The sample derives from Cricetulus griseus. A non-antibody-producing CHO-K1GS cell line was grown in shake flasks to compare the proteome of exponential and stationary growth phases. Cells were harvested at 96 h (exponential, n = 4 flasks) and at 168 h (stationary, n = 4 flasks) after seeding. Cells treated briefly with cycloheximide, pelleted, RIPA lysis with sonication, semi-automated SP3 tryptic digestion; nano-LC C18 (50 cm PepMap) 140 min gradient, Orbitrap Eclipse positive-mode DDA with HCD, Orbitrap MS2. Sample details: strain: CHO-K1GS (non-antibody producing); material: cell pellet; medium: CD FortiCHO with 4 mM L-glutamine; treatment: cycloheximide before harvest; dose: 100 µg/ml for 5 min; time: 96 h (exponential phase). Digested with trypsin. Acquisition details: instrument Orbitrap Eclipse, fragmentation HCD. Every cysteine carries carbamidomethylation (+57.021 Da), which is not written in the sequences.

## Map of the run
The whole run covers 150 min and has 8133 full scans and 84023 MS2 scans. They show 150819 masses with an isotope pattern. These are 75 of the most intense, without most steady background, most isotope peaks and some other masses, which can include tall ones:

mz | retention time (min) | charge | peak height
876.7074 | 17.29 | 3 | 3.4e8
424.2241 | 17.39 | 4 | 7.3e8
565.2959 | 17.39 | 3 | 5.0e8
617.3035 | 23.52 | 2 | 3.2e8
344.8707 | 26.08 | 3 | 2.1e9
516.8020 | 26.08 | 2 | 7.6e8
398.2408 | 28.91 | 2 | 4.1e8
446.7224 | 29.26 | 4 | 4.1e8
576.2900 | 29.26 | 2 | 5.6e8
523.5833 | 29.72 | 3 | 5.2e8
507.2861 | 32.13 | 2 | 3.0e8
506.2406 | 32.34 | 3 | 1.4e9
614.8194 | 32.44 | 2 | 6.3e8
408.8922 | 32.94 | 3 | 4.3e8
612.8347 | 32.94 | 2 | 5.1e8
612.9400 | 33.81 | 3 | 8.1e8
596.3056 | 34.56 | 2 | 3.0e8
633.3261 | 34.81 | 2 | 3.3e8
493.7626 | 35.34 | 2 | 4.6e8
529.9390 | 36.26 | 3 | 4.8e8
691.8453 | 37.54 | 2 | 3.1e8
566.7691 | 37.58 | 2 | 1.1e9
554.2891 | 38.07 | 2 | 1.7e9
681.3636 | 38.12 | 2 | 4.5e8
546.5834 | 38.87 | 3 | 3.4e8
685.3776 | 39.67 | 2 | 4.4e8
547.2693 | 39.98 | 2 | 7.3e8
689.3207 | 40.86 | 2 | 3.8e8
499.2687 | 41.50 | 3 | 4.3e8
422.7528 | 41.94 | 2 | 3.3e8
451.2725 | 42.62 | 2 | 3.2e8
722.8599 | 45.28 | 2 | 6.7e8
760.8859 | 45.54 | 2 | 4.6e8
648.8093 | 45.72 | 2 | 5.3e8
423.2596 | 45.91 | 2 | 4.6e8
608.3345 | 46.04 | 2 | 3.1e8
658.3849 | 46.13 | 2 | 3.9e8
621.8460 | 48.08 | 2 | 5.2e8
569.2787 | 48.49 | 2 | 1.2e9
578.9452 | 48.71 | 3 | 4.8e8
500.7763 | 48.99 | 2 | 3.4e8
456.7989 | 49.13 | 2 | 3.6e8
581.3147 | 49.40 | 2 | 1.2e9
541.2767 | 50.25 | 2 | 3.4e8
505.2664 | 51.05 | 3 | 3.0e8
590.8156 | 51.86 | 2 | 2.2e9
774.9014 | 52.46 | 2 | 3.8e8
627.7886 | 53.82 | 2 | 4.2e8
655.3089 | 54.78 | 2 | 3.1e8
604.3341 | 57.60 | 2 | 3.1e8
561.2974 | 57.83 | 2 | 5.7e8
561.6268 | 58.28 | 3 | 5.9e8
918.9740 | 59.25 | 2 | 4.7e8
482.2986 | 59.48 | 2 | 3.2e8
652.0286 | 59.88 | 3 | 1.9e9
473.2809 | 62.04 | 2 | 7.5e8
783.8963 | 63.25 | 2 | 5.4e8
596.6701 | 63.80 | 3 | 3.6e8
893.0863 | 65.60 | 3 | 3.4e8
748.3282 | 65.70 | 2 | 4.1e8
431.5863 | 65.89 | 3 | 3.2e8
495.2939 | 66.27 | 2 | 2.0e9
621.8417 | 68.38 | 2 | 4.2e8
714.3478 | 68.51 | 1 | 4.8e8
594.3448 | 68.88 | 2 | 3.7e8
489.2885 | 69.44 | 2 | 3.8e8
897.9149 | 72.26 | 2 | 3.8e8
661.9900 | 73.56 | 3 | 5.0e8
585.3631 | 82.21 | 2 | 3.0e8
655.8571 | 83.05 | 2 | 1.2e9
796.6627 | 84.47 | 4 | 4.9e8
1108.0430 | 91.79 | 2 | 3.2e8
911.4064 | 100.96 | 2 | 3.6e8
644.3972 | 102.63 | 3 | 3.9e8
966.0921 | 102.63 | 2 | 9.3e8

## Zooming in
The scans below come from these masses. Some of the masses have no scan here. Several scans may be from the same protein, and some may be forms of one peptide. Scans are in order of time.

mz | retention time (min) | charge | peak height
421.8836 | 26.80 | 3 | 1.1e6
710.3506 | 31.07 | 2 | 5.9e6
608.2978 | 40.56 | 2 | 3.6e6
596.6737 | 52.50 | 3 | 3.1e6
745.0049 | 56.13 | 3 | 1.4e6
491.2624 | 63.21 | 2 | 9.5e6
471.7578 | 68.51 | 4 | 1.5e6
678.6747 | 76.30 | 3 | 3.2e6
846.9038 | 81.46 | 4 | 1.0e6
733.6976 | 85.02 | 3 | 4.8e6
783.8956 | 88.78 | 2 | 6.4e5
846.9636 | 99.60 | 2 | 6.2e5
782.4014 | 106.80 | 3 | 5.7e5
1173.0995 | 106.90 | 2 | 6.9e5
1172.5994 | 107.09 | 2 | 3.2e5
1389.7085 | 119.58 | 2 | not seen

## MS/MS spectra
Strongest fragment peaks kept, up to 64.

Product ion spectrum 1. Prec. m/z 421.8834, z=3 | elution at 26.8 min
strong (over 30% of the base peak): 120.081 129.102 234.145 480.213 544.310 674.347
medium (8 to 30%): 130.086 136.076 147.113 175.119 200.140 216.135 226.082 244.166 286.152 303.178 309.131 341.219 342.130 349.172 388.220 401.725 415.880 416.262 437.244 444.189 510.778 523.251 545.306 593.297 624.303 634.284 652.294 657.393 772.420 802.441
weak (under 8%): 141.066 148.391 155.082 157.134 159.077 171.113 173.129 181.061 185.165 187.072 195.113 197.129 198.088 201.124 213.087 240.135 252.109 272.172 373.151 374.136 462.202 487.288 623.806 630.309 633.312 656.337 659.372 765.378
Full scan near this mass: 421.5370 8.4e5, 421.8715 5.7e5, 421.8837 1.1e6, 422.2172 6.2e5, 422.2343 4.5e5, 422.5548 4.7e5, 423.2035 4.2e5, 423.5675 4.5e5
Annotation: imm F (120.081), y1 (175.119), b2-18 (226.082), y2-17 (286.152), y2 (303.178), b3-18 (373.151), b3-17 (374.136), y6^2 (401.725), parent-18^3 (415.880), y3 (416.262), y7^2 (437.244), b4-18 (444.189), b4 (462.202), y8^2 (510.778), y4 (545.306), y5-18 (656.337), y5 (674.347), y6 (802.441)
Top hit: QDFAKEEIQR (prob. 99%)
From: Nuclear pore complex protein Nup88 isoform X2 (Nup88, A0A8C2QGG9)

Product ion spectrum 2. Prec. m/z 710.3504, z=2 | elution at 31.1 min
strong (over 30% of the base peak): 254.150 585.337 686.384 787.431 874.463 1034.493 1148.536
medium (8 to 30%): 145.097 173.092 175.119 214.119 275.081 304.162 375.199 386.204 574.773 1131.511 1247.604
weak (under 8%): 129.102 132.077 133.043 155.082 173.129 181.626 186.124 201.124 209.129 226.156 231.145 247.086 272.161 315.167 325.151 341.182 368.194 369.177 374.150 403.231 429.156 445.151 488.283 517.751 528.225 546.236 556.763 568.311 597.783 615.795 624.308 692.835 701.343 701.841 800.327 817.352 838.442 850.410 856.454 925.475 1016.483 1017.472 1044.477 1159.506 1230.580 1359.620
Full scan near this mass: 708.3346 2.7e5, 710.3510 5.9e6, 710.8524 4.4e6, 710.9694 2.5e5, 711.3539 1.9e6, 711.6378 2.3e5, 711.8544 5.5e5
Annotation: imm C(cam) (133.043), a2 (145.097), b2-18 (155.082), b2 (173.092), internal TV-28 (173.129), y1 (175.119), internal VN-28 (186.124), internal TV (201.124), internal VN (214.119), internal NC-28 (247.086), b3-18 (254.150), b3 (272.161), internal NC (275.081), y2 (304.162), internal TVN (315.167), b4-18 (368.194), b4-17 (369.177), internal VNC (374.150), y3 (375.199), b4 (386.204), y4 (488.283), y9^2 (517.751), b5-18 (528.225), b5 (546.236), y5-17 (568.311), y10^2 (574.773), y5 (585.337), y11-17^2 (615.795), y11^2 (624.308), y6 (686.384), parent-18^2 (701.343), parent-17^2 (701.841), y7 (787.431), b8-18 (817.352), y8-18 (856.454), y8 (874.463), y9-18 (1016.483), y9-17 (1017.472), y9 (1034.493), y10-17 (1131.511), y10 (1148.536), y11-17 (1230.580), y11 (1247.604)
Top hit: ATVNCSTTPIAER (prob. 99%)
From: Nuclear pore complex protein Nup88 isoform X2 (Nup88, A0A8C2QGG9)

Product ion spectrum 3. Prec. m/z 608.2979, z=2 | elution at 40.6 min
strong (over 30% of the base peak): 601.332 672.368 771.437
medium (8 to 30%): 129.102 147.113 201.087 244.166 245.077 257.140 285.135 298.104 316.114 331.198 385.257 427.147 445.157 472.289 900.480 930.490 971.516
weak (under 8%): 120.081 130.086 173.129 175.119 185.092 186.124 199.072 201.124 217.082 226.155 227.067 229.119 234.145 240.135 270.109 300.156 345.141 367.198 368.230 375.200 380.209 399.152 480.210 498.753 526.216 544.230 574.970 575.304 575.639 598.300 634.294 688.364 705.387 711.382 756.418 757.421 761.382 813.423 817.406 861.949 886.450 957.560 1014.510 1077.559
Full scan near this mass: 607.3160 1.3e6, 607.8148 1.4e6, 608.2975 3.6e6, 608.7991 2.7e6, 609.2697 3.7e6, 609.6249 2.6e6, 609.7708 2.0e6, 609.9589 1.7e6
Annotation: y1 (175.119), internal SP (185.092), internal AE (201.087), internal EV-28 (201.124), a2 (217.082), b2-18 (227.067), internal EV (229.119), b2 (245.077), b3-18 (298.104), internal AEV (300.156), b3 (316.114), y3-17 (368.230), y3 (385.257), b4-18 (427.147), b4 (445.157), y4 (472.289), b5-18 (526.216), b5 (544.230), y5 (601.332), y6 (672.368), y7 (771.437), y8 (900.480), y9 (971.516)
Top hit: EDAEVAESPLR (prob. 99%)
From: Nuclear pore complex protein Nup88 isoform X2 (Nup88, A0A8C2QGG9)
Another precursor seems to contribute: HFLEAIENNK, charge 2, m/z 607.81; its peaks: y1 (147.113), b2 (285.135), y3 (375.200), b5 (598.300), y6 (688.364), b6 (711.382), y7 (817.406), y8 (930.490), y9 (1077.559)

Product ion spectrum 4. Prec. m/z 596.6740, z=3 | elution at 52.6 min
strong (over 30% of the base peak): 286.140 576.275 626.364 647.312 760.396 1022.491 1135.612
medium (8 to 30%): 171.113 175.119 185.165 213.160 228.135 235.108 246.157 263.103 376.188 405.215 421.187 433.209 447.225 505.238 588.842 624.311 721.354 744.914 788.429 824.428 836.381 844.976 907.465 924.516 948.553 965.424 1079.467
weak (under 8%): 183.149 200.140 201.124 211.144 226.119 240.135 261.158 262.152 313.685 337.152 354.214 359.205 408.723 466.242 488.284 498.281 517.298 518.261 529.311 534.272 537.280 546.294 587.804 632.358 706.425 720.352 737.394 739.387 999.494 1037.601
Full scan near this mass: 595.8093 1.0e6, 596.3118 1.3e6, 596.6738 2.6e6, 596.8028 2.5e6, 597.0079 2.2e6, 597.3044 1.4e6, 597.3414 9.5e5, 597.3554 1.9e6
Annotation: y1 (175.119), a2 (185.165), b2 (213.160), internal PQK (354.214), y3 (466.242), y4 (537.280), y5 (624.311), y11^2 (632.358), y6 (737.394), y13^2 (744.914), y14^2 (788.429), y7 (824.428), y15^2 (844.976), y10 (1135.612)
Top hit: VLSPQKPTISLSAYQR (prob. 99%)
From: Nuclear pore complex protein Nup88 isoform X2 (Nup88, A0A8C2QGG9)
Another precursor seems to contribute: AVDFLAANESR, charge 2, m/z 596.80; its peaks: b2 (171.113), y2 (262.152), b3 (286.140), b4 (433.209), y4 (505.238), b5 (546.294), y5 (576.275), y6 (647.312), y7 (760.396), y8 (907.465), y9 (1022.491)

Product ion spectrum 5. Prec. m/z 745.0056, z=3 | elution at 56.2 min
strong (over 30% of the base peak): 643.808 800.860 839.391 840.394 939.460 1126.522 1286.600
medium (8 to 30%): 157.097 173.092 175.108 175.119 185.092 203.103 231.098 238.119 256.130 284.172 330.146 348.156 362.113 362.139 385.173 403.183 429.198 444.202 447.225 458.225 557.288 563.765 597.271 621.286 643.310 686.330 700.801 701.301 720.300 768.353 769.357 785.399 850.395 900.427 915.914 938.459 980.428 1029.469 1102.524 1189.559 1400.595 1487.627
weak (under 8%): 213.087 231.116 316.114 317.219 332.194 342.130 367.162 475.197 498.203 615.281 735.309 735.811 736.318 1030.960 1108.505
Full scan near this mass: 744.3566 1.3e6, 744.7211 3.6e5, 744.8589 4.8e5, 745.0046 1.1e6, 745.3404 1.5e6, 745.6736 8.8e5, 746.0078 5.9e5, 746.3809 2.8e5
Annotation: b2 (173.092), internal TT-28 (175.108), internal TT-18 (185.092), internal TT (203.103), internal TE-18 (213.087), internal TE (231.098), internal MV (231.116), b3-18 (256.130), y2 (284.172), internal PED (342.130), internal SNC (362.113), internal TEM (362.139), b4-18 (385.173), b4 (403.183), y3 (444.202), internal LSNC (475.197), y4 (557.288), y9^2 (563.765), b6-18 (615.281), y5 (686.330), y11^2 (700.801), y11^2 iso1 (701.301), y12-18^2 (735.309), y12-17^2 (735.811), y12-17^2 iso1 (736.318), y6 (785.399), y13^2 (800.860), y14^2 (850.395), y7 (900.427), y15^2 (915.914), y16^2 (980.428), y8 (1029.469), y17^2 (1030.960), y9-18 (1108.505), y9 (1126.522), y11 (1400.595), y12 (1487.627)
Top hit: ATTEMVLSNCPEDVELCHK (prob. 99%)
From: asparagine--tRNA ligase (Nars2, A0A9J7JJG0)

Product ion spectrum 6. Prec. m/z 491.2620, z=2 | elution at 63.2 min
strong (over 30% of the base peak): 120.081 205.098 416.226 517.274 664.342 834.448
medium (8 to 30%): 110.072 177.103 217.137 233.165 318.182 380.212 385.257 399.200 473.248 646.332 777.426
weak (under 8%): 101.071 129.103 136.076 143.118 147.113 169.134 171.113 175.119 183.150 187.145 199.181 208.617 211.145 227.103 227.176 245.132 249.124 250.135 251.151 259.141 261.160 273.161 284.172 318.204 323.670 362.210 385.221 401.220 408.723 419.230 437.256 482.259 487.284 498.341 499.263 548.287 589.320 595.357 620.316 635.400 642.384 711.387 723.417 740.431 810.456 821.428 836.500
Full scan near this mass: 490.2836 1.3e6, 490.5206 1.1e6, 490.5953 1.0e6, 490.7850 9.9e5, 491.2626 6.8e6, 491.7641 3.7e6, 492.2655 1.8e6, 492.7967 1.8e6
Annotation: imm F (120.081), internal GL-28 (143.118), internal GL (171.113), y1 (175.119), a2 (177.103), b2 (205.098), y4^2 (208.617), internal LF-28 (233.165), internal FT (249.124), y5-18^2 (250.135), y5^2 (259.141), internal LF (261.160), b3 (318.182), y6-18^2 (323.670), internal LFT (362.210), y7-18^2 (380.212), y4-17 (399.200), y8-18^2 (408.723), y4 (416.226), internal GLFT (419.230), parent-18^2 (482.259), y5-18 (499.263), y5 (517.274), b5-18 (548.287), y6-18 (646.332), y6 (664.342), y7 (777.426), y8 (834.448)
Top hit: FGLFTPGSR (prob. 99%)
From: Oxygen-dependent coproporphyrinogen-III oxidase, mitochondrial (Cpox, A0A8C2M310)
Another precursor seems to contribute: LRDPLQIHLPLR, charge 3, m/z 490.97; its peaks: b3 (385.221), y3 (385.257), y4 (498.341), b5 (595.357), y5 (635.400), b6 (723.417), b7 (836.500)

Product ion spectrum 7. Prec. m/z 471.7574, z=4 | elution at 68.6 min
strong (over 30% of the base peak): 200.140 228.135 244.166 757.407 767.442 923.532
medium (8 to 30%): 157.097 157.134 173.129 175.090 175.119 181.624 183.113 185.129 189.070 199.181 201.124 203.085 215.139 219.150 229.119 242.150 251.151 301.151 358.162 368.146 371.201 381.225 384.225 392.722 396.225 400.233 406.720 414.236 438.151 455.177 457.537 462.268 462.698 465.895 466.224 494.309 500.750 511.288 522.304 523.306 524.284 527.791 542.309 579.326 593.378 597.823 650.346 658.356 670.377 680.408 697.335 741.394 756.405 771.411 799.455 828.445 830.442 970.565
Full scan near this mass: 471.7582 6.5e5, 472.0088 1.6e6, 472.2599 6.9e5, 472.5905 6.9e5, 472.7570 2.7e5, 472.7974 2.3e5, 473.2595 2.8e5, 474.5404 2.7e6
Annotation: y2 (244.166), b3 (301.151), b7-18^2 (371.201), y3 (381.225), y7^2 (384.225), b4-18 (396.225), b8-18^2 (406.720), b4 (414.236), y9^2 (462.268), y4 (494.309), b10-18^2 (500.750), b5 (511.288), y10^2 (527.791), y5 (593.378), b6 (658.356), y6 (680.408), b7-18 (741.394), y7 (767.442), b8 (830.442), y9 (923.532)
Top hit: DGKLPFTAMGVSSVIHPK (prob. 99%)
From: Oxygen-dependent coproporphyrinogen-III oxidase, mitochondrial (Cpox, A0A8C2M310)

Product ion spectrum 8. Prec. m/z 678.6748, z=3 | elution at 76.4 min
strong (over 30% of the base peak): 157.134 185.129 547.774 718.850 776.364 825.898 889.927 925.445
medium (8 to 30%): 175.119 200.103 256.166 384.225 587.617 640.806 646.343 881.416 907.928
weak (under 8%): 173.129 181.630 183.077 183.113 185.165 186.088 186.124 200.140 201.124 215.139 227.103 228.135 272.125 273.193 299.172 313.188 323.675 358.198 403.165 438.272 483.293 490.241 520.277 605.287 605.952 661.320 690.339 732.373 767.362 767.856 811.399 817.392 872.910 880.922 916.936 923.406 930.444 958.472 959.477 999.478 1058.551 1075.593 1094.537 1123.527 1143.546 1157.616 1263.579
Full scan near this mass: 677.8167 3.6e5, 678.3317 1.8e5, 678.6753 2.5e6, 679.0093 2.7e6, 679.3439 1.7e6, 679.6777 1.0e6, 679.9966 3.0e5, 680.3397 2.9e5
Annotation: a2 (157.134), y1 (175.119), b2 (185.129), internal AQ (200.103), internal QV-28 (200.140), internal QV (228.135), b3 (256.166), internal VDG (272.125), internal AQV (299.172), internal LAQ (313.188), y4^2 (323.675), b4 (384.225), b5 (483.293), y3 (490.241), y8^2 (547.774), y9^2 (605.287), y10^2 (640.806), y4 (646.343), y11^2 (690.339), y12^2 (718.850), y13-18^2 (767.362), y13-17^2 (767.856), y13^2 (776.364), y14-17^2 (817.392), y14^2 (825.898), y15-18^2 (880.922), y15-17^2 (881.416), y15^2 (889.927), y16-17^2 (916.936), y16^2 (925.445), b17^2 (930.444), y8 (1094.537), y10-17 (1263.579)
Top hit: ALAQVDGVADFSVDRWER (prob. 99%)
From: Oxygen-dependent coproporphyrinogen-III oxidase, mitochondrial (Cpox, A0A8C2M310)

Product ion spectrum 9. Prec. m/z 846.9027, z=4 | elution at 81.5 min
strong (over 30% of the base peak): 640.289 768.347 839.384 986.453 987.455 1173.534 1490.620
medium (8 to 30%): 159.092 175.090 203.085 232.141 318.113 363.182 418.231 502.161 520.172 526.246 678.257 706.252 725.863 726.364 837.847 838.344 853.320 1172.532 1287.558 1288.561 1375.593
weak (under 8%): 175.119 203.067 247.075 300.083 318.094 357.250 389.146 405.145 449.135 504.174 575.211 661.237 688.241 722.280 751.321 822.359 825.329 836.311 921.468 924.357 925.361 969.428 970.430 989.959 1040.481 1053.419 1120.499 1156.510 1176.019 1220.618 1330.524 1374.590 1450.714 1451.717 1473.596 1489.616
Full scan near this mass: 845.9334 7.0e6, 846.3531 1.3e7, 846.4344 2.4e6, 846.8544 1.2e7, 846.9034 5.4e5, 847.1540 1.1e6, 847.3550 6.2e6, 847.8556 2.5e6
Annotation: y4 (418.231), y8 (921.468), y22-18^2 (1173.534), b22^2 (1176.019), y11 (1220.618)
Top hit: DNGFVHIHTPVITSNDCEGAGELFQVEPSSK (prob. 60%)
From: asparagine--tRNA ligase (Nars2, A0A9J7JJG0), if the peptide is right
Another precursor seems to contribute: AMDSDWFAQNYMGR, charge 2, m/z 846.35; its peaks: y1 (175.119), b2 (203.085), y2 (232.141), b3 (318.113), y3 (363.182), b4 (405.145), b5 (520.172), y4 (526.246), y5 (640.289), b6 (706.252), y6 (768.347), y7 (839.384), b7 (853.320), b8 (924.357), y8 (986.453), y9 (1172.532), y10 (1287.558), y11 (1374.590), y12 (1489.616)

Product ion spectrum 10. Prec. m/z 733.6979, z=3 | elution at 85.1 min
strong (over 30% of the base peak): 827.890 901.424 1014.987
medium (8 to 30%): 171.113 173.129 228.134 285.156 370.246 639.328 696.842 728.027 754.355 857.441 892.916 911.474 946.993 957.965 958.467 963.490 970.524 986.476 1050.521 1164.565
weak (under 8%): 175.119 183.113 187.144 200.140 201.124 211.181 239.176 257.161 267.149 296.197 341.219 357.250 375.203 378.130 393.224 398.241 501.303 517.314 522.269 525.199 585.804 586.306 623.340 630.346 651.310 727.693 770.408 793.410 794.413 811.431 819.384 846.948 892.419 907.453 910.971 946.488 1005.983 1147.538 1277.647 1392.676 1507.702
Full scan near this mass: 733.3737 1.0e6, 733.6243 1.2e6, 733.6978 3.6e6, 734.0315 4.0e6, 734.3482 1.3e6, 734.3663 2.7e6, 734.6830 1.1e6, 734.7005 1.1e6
Annotation: b2 (171.113), y1 (175.119), a3 (200.140), b3 (228.134), a4 (257.161), b4 (285.156), internal IGGI (341.219), a5 (370.246), internal GGIF (375.203), internal FDD (378.130), y3 (393.224), b5 (398.241), y4 (522.269), internal FFDD (525.199), y11^2 (639.328), y5 (651.310), y12^2 (696.842), parent-18^3 (727.693), parent-17^3 (728.027), y13^2 (754.355), y14-17^2 (819.384), y14^2 (827.890), y15-18^2 (892.419), y15-17^2 (892.916), y15^2 (901.424), y16^2 (957.965), y16^2 iso1 (958.467), y8 (963.490), y17^2 (986.476), y18-18^2 (1005.983), y18^2 (1014.987), y9 (1050.521), y10-17 (1147.538), y10 (1164.565), y11 (1277.647), y12 (1392.676), y13 (1507.702)
Top hit: GIGGIFFDDLNSPSKEEAFR (prob. 99%)
From: Oxygen-dependent coproporphyrinogen-III oxidase, mitochondrial (Cpox, A0A8C2M310)
Another precursor seems to contribute: TIQEADQDGDSAISFTEFVK, charge 3, m/z 734.35; its peaks: y5 (623.340), y6 (770.408), y7 (857.441), y8 (970.524)

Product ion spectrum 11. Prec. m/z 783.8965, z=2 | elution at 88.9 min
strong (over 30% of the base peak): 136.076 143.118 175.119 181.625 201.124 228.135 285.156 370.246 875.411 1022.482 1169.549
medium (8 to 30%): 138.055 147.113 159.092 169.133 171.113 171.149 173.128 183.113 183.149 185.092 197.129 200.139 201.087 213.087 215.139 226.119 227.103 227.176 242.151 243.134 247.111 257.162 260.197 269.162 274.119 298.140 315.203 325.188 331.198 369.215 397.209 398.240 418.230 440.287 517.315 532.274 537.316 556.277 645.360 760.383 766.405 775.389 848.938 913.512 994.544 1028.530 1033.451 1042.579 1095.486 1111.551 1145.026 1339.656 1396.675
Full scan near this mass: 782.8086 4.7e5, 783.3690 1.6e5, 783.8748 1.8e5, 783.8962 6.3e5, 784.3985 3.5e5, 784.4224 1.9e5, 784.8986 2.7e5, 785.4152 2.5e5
Compared with scan 10, this peptide measures about 632.29 Da lighter. The peaks in common include that scan's b2, b3, b4 and b5. Shifted by that mass: that scan's y8 to 331.198 (y3 here), y9 to 418.230 (y4 here), y10 to 532.274 (y5 here), y11 to 645.360 (y6 here), y12 to 760.383 (y7 here).
Annotation: a2 (143.118), y1 (147.113), b2 (171.113), internal SP (185.092), a3 (200.139), b3 (228.135), a4 (257.162), b4 (285.156), y3 (331.198), a5 (370.246), b5 (398.240), y4 (418.230), y5 (532.274), y6 (645.360), y7 (760.383), parent-17^2 (775.389), y8 (875.411), y9 (1022.482), y10 (1169.549), y12 (1339.656), y13 (1396.675)
Top hit: GIGGIFFDDLNSPSK (prob. 99%)
From: Oxygen-dependent coproporphyrinogen-III oxidase, mitochondrial (Cpox, A0A8C2M310)

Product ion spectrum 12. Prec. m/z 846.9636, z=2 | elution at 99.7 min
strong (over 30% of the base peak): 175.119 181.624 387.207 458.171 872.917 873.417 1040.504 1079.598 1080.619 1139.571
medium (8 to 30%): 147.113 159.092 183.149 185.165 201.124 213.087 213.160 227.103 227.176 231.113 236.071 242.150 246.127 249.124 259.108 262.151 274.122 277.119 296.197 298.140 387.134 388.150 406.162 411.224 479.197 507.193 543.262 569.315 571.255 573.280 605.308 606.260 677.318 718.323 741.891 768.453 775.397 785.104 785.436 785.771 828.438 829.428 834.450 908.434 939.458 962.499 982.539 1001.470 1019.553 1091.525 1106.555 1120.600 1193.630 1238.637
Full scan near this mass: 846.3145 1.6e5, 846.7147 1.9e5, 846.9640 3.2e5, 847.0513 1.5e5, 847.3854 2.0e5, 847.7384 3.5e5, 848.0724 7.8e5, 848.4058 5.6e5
Annotation: b2 (227.176), b3 (387.207), y8 (982.539), y9 (1079.598), y10 (1193.630)
Top hit: LLCINPPLFEIHQV (prob. 70%)
From: Nuclear pore complex protein Nup88 isoform X2 (Nup88, A0A8C2QGG9), if the peptide is right

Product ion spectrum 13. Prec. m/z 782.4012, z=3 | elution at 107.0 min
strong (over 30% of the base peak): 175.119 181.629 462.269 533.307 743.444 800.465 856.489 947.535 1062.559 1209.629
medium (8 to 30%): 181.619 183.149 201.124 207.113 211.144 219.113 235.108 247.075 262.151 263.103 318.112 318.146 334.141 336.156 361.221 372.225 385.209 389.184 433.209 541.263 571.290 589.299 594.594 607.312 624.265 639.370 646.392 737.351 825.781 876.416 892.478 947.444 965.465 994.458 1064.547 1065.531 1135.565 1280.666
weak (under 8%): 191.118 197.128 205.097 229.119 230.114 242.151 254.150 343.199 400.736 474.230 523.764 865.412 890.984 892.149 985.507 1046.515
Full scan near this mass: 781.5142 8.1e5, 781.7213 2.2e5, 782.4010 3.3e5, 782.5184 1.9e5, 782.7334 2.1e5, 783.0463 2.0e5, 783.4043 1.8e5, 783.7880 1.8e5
Annotation: y1 (175.119), internal PL-28 (183.149), internal AF-28 (191.118), internal SL (201.124), internal FG (205.097), a2 (207.113), internal PL (211.144), internal AF (219.113), b2 (235.108), internal AVA (242.151), y2 (262.151), internal FD (263.103), b3-18 (318.146), internal AFD (334.141), b3 (336.156), internal TAVA (343.199), y3 (361.221), y7^2 (372.225), b4-18 (389.184), y8^2 (400.736), internal VAFD (433.209), y4 (462.269), y5 (533.307), b6-18 (589.299), b6 (607.312), y6 (646.392), y7 (743.444), y8 (800.465), b9-18 (876.416), b10-18 (947.444), y9 (947.535), b10 (965.465), b11-18 (1046.515), y10 (1062.559), b12 (1135.565), y11 (1209.629), y12 (1280.666)
Top hit: AYTASLGETAVAFDFGPLATVSR isolated at M+1 (prob. 99%)
From: Nuclear pore complex protein Nup88 isoform X2 (Nup88, A0A8C2QGG9)

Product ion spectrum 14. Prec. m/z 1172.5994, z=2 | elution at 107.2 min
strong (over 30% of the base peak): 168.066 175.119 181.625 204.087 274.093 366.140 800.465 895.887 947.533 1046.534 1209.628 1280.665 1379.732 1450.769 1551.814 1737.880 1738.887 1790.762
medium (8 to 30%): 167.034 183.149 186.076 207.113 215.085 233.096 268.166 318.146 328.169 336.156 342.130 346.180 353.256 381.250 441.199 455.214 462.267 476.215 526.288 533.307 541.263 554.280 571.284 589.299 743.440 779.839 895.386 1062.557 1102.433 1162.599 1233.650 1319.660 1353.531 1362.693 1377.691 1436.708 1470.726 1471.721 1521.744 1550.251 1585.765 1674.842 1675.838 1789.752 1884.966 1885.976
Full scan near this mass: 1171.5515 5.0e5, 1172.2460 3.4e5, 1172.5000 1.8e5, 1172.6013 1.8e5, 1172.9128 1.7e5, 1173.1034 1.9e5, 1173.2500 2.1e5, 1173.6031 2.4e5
Annotation: y1 (175.119), a2 (207.113), internal GPL (268.166), b3-18 (318.146), b3 (336.156), y4 (462.267), b5-18 (476.215), y5 (533.307), b6-18 (589.299), y7 (743.440), y8 (800.465), y9 (947.533), y10 (1062.557), y11 (1209.628), y12 (1280.665), y13 (1379.732), y14 (1450.769), y15 (1551.814), y17 (1737.880), y17 iso1 (1738.887)
Top hit: AYTASLGETAVAFDFGPLATVSR (prob. 99%)
From: Nuclear pore complex protein Nup88 isoform X2 (Nup88, A0A8C2QGG9)

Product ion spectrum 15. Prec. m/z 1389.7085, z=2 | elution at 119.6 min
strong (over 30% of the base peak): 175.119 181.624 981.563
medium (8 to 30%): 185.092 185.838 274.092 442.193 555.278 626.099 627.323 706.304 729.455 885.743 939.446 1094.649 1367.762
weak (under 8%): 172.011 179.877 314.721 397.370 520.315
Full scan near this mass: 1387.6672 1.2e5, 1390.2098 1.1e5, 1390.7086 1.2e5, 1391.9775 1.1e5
Annotation: y1 (175.119), b2 (185.092), b5 (442.193), b6 (555.278), y8 (981.563), y9 (1094.649), y11 (1367.762)
Top hit: (ac)-AAAEGLAGDGELWQSWLPNHVVFLR (prob. 90%)
From: Nuclear pore complex protein Nup88 isoform X2 (Nup88, A0A8C2QGG9)

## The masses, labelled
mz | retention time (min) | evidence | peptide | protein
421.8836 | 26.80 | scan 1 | QDFAKEEIQR | Nup88
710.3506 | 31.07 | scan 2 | ATVNCSTTPIAER | Nup88
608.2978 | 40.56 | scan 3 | EDAEVAESPLR | Nup88
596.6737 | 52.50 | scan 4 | VLSPQKPTISLSAYQR | Nup88
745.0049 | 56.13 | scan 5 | ATTEMVLSNCPEDVELCHK | Nars2
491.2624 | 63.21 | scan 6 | FGLFTPGSR | Cpox
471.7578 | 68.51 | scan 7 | DGKLPFTAMGVSSVIHPK | Cpox
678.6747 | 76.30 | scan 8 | ALAQVDGVADFSVDRWER | Cpox
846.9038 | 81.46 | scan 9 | DNGFVHIHTPVITSNDCEGAGELFQVEPSSK (uncertain) | Nars2, if the peptide is right
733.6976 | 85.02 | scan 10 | GIGGIFFDDLNSPSKEEAFR | Cpox
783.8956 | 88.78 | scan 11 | GIGGIFFDDLNSPSK | Cpox
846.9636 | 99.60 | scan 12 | LLCINPPLFEIHQV (uncertain) | Nup88, if the peptide is right
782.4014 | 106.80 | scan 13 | AYTASLGETAVAFDFGPLATVSR isolated at M+1 | Nup88
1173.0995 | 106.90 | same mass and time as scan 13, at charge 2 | AYTASLGETAVAFDFGPLATVSR isolated at M+1 | Nup88
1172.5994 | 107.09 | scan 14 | AYTASLGETAVAFDFGPLATVSR | Nup88
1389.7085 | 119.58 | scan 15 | (ac)-AAAEGLAGDGELWQSWLPNHVVFLR | Nup88

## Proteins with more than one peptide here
- Scans 1, 2, 3, 4, 13, 14 and 15: 6 peptides of Nuclear pore complex protein Nup88 isoform X2 (Nup88, A0A8C2QGG9). These scans cover residues 2-26, 158-170, 236-258, 517-527, 587-596 and 703-718 of its 748 residues. Scan 12 may belong here too.
- Scans 6, 7, 8, 10 and 11: 5 peptides of Oxygen-dependent coproporphyrinogen-III oxidase, mitochondrial (Cpox, A0A8C2M310). These scans cover residues 155-172, 222-239, 322-341 and 394-402 of its 443 residues.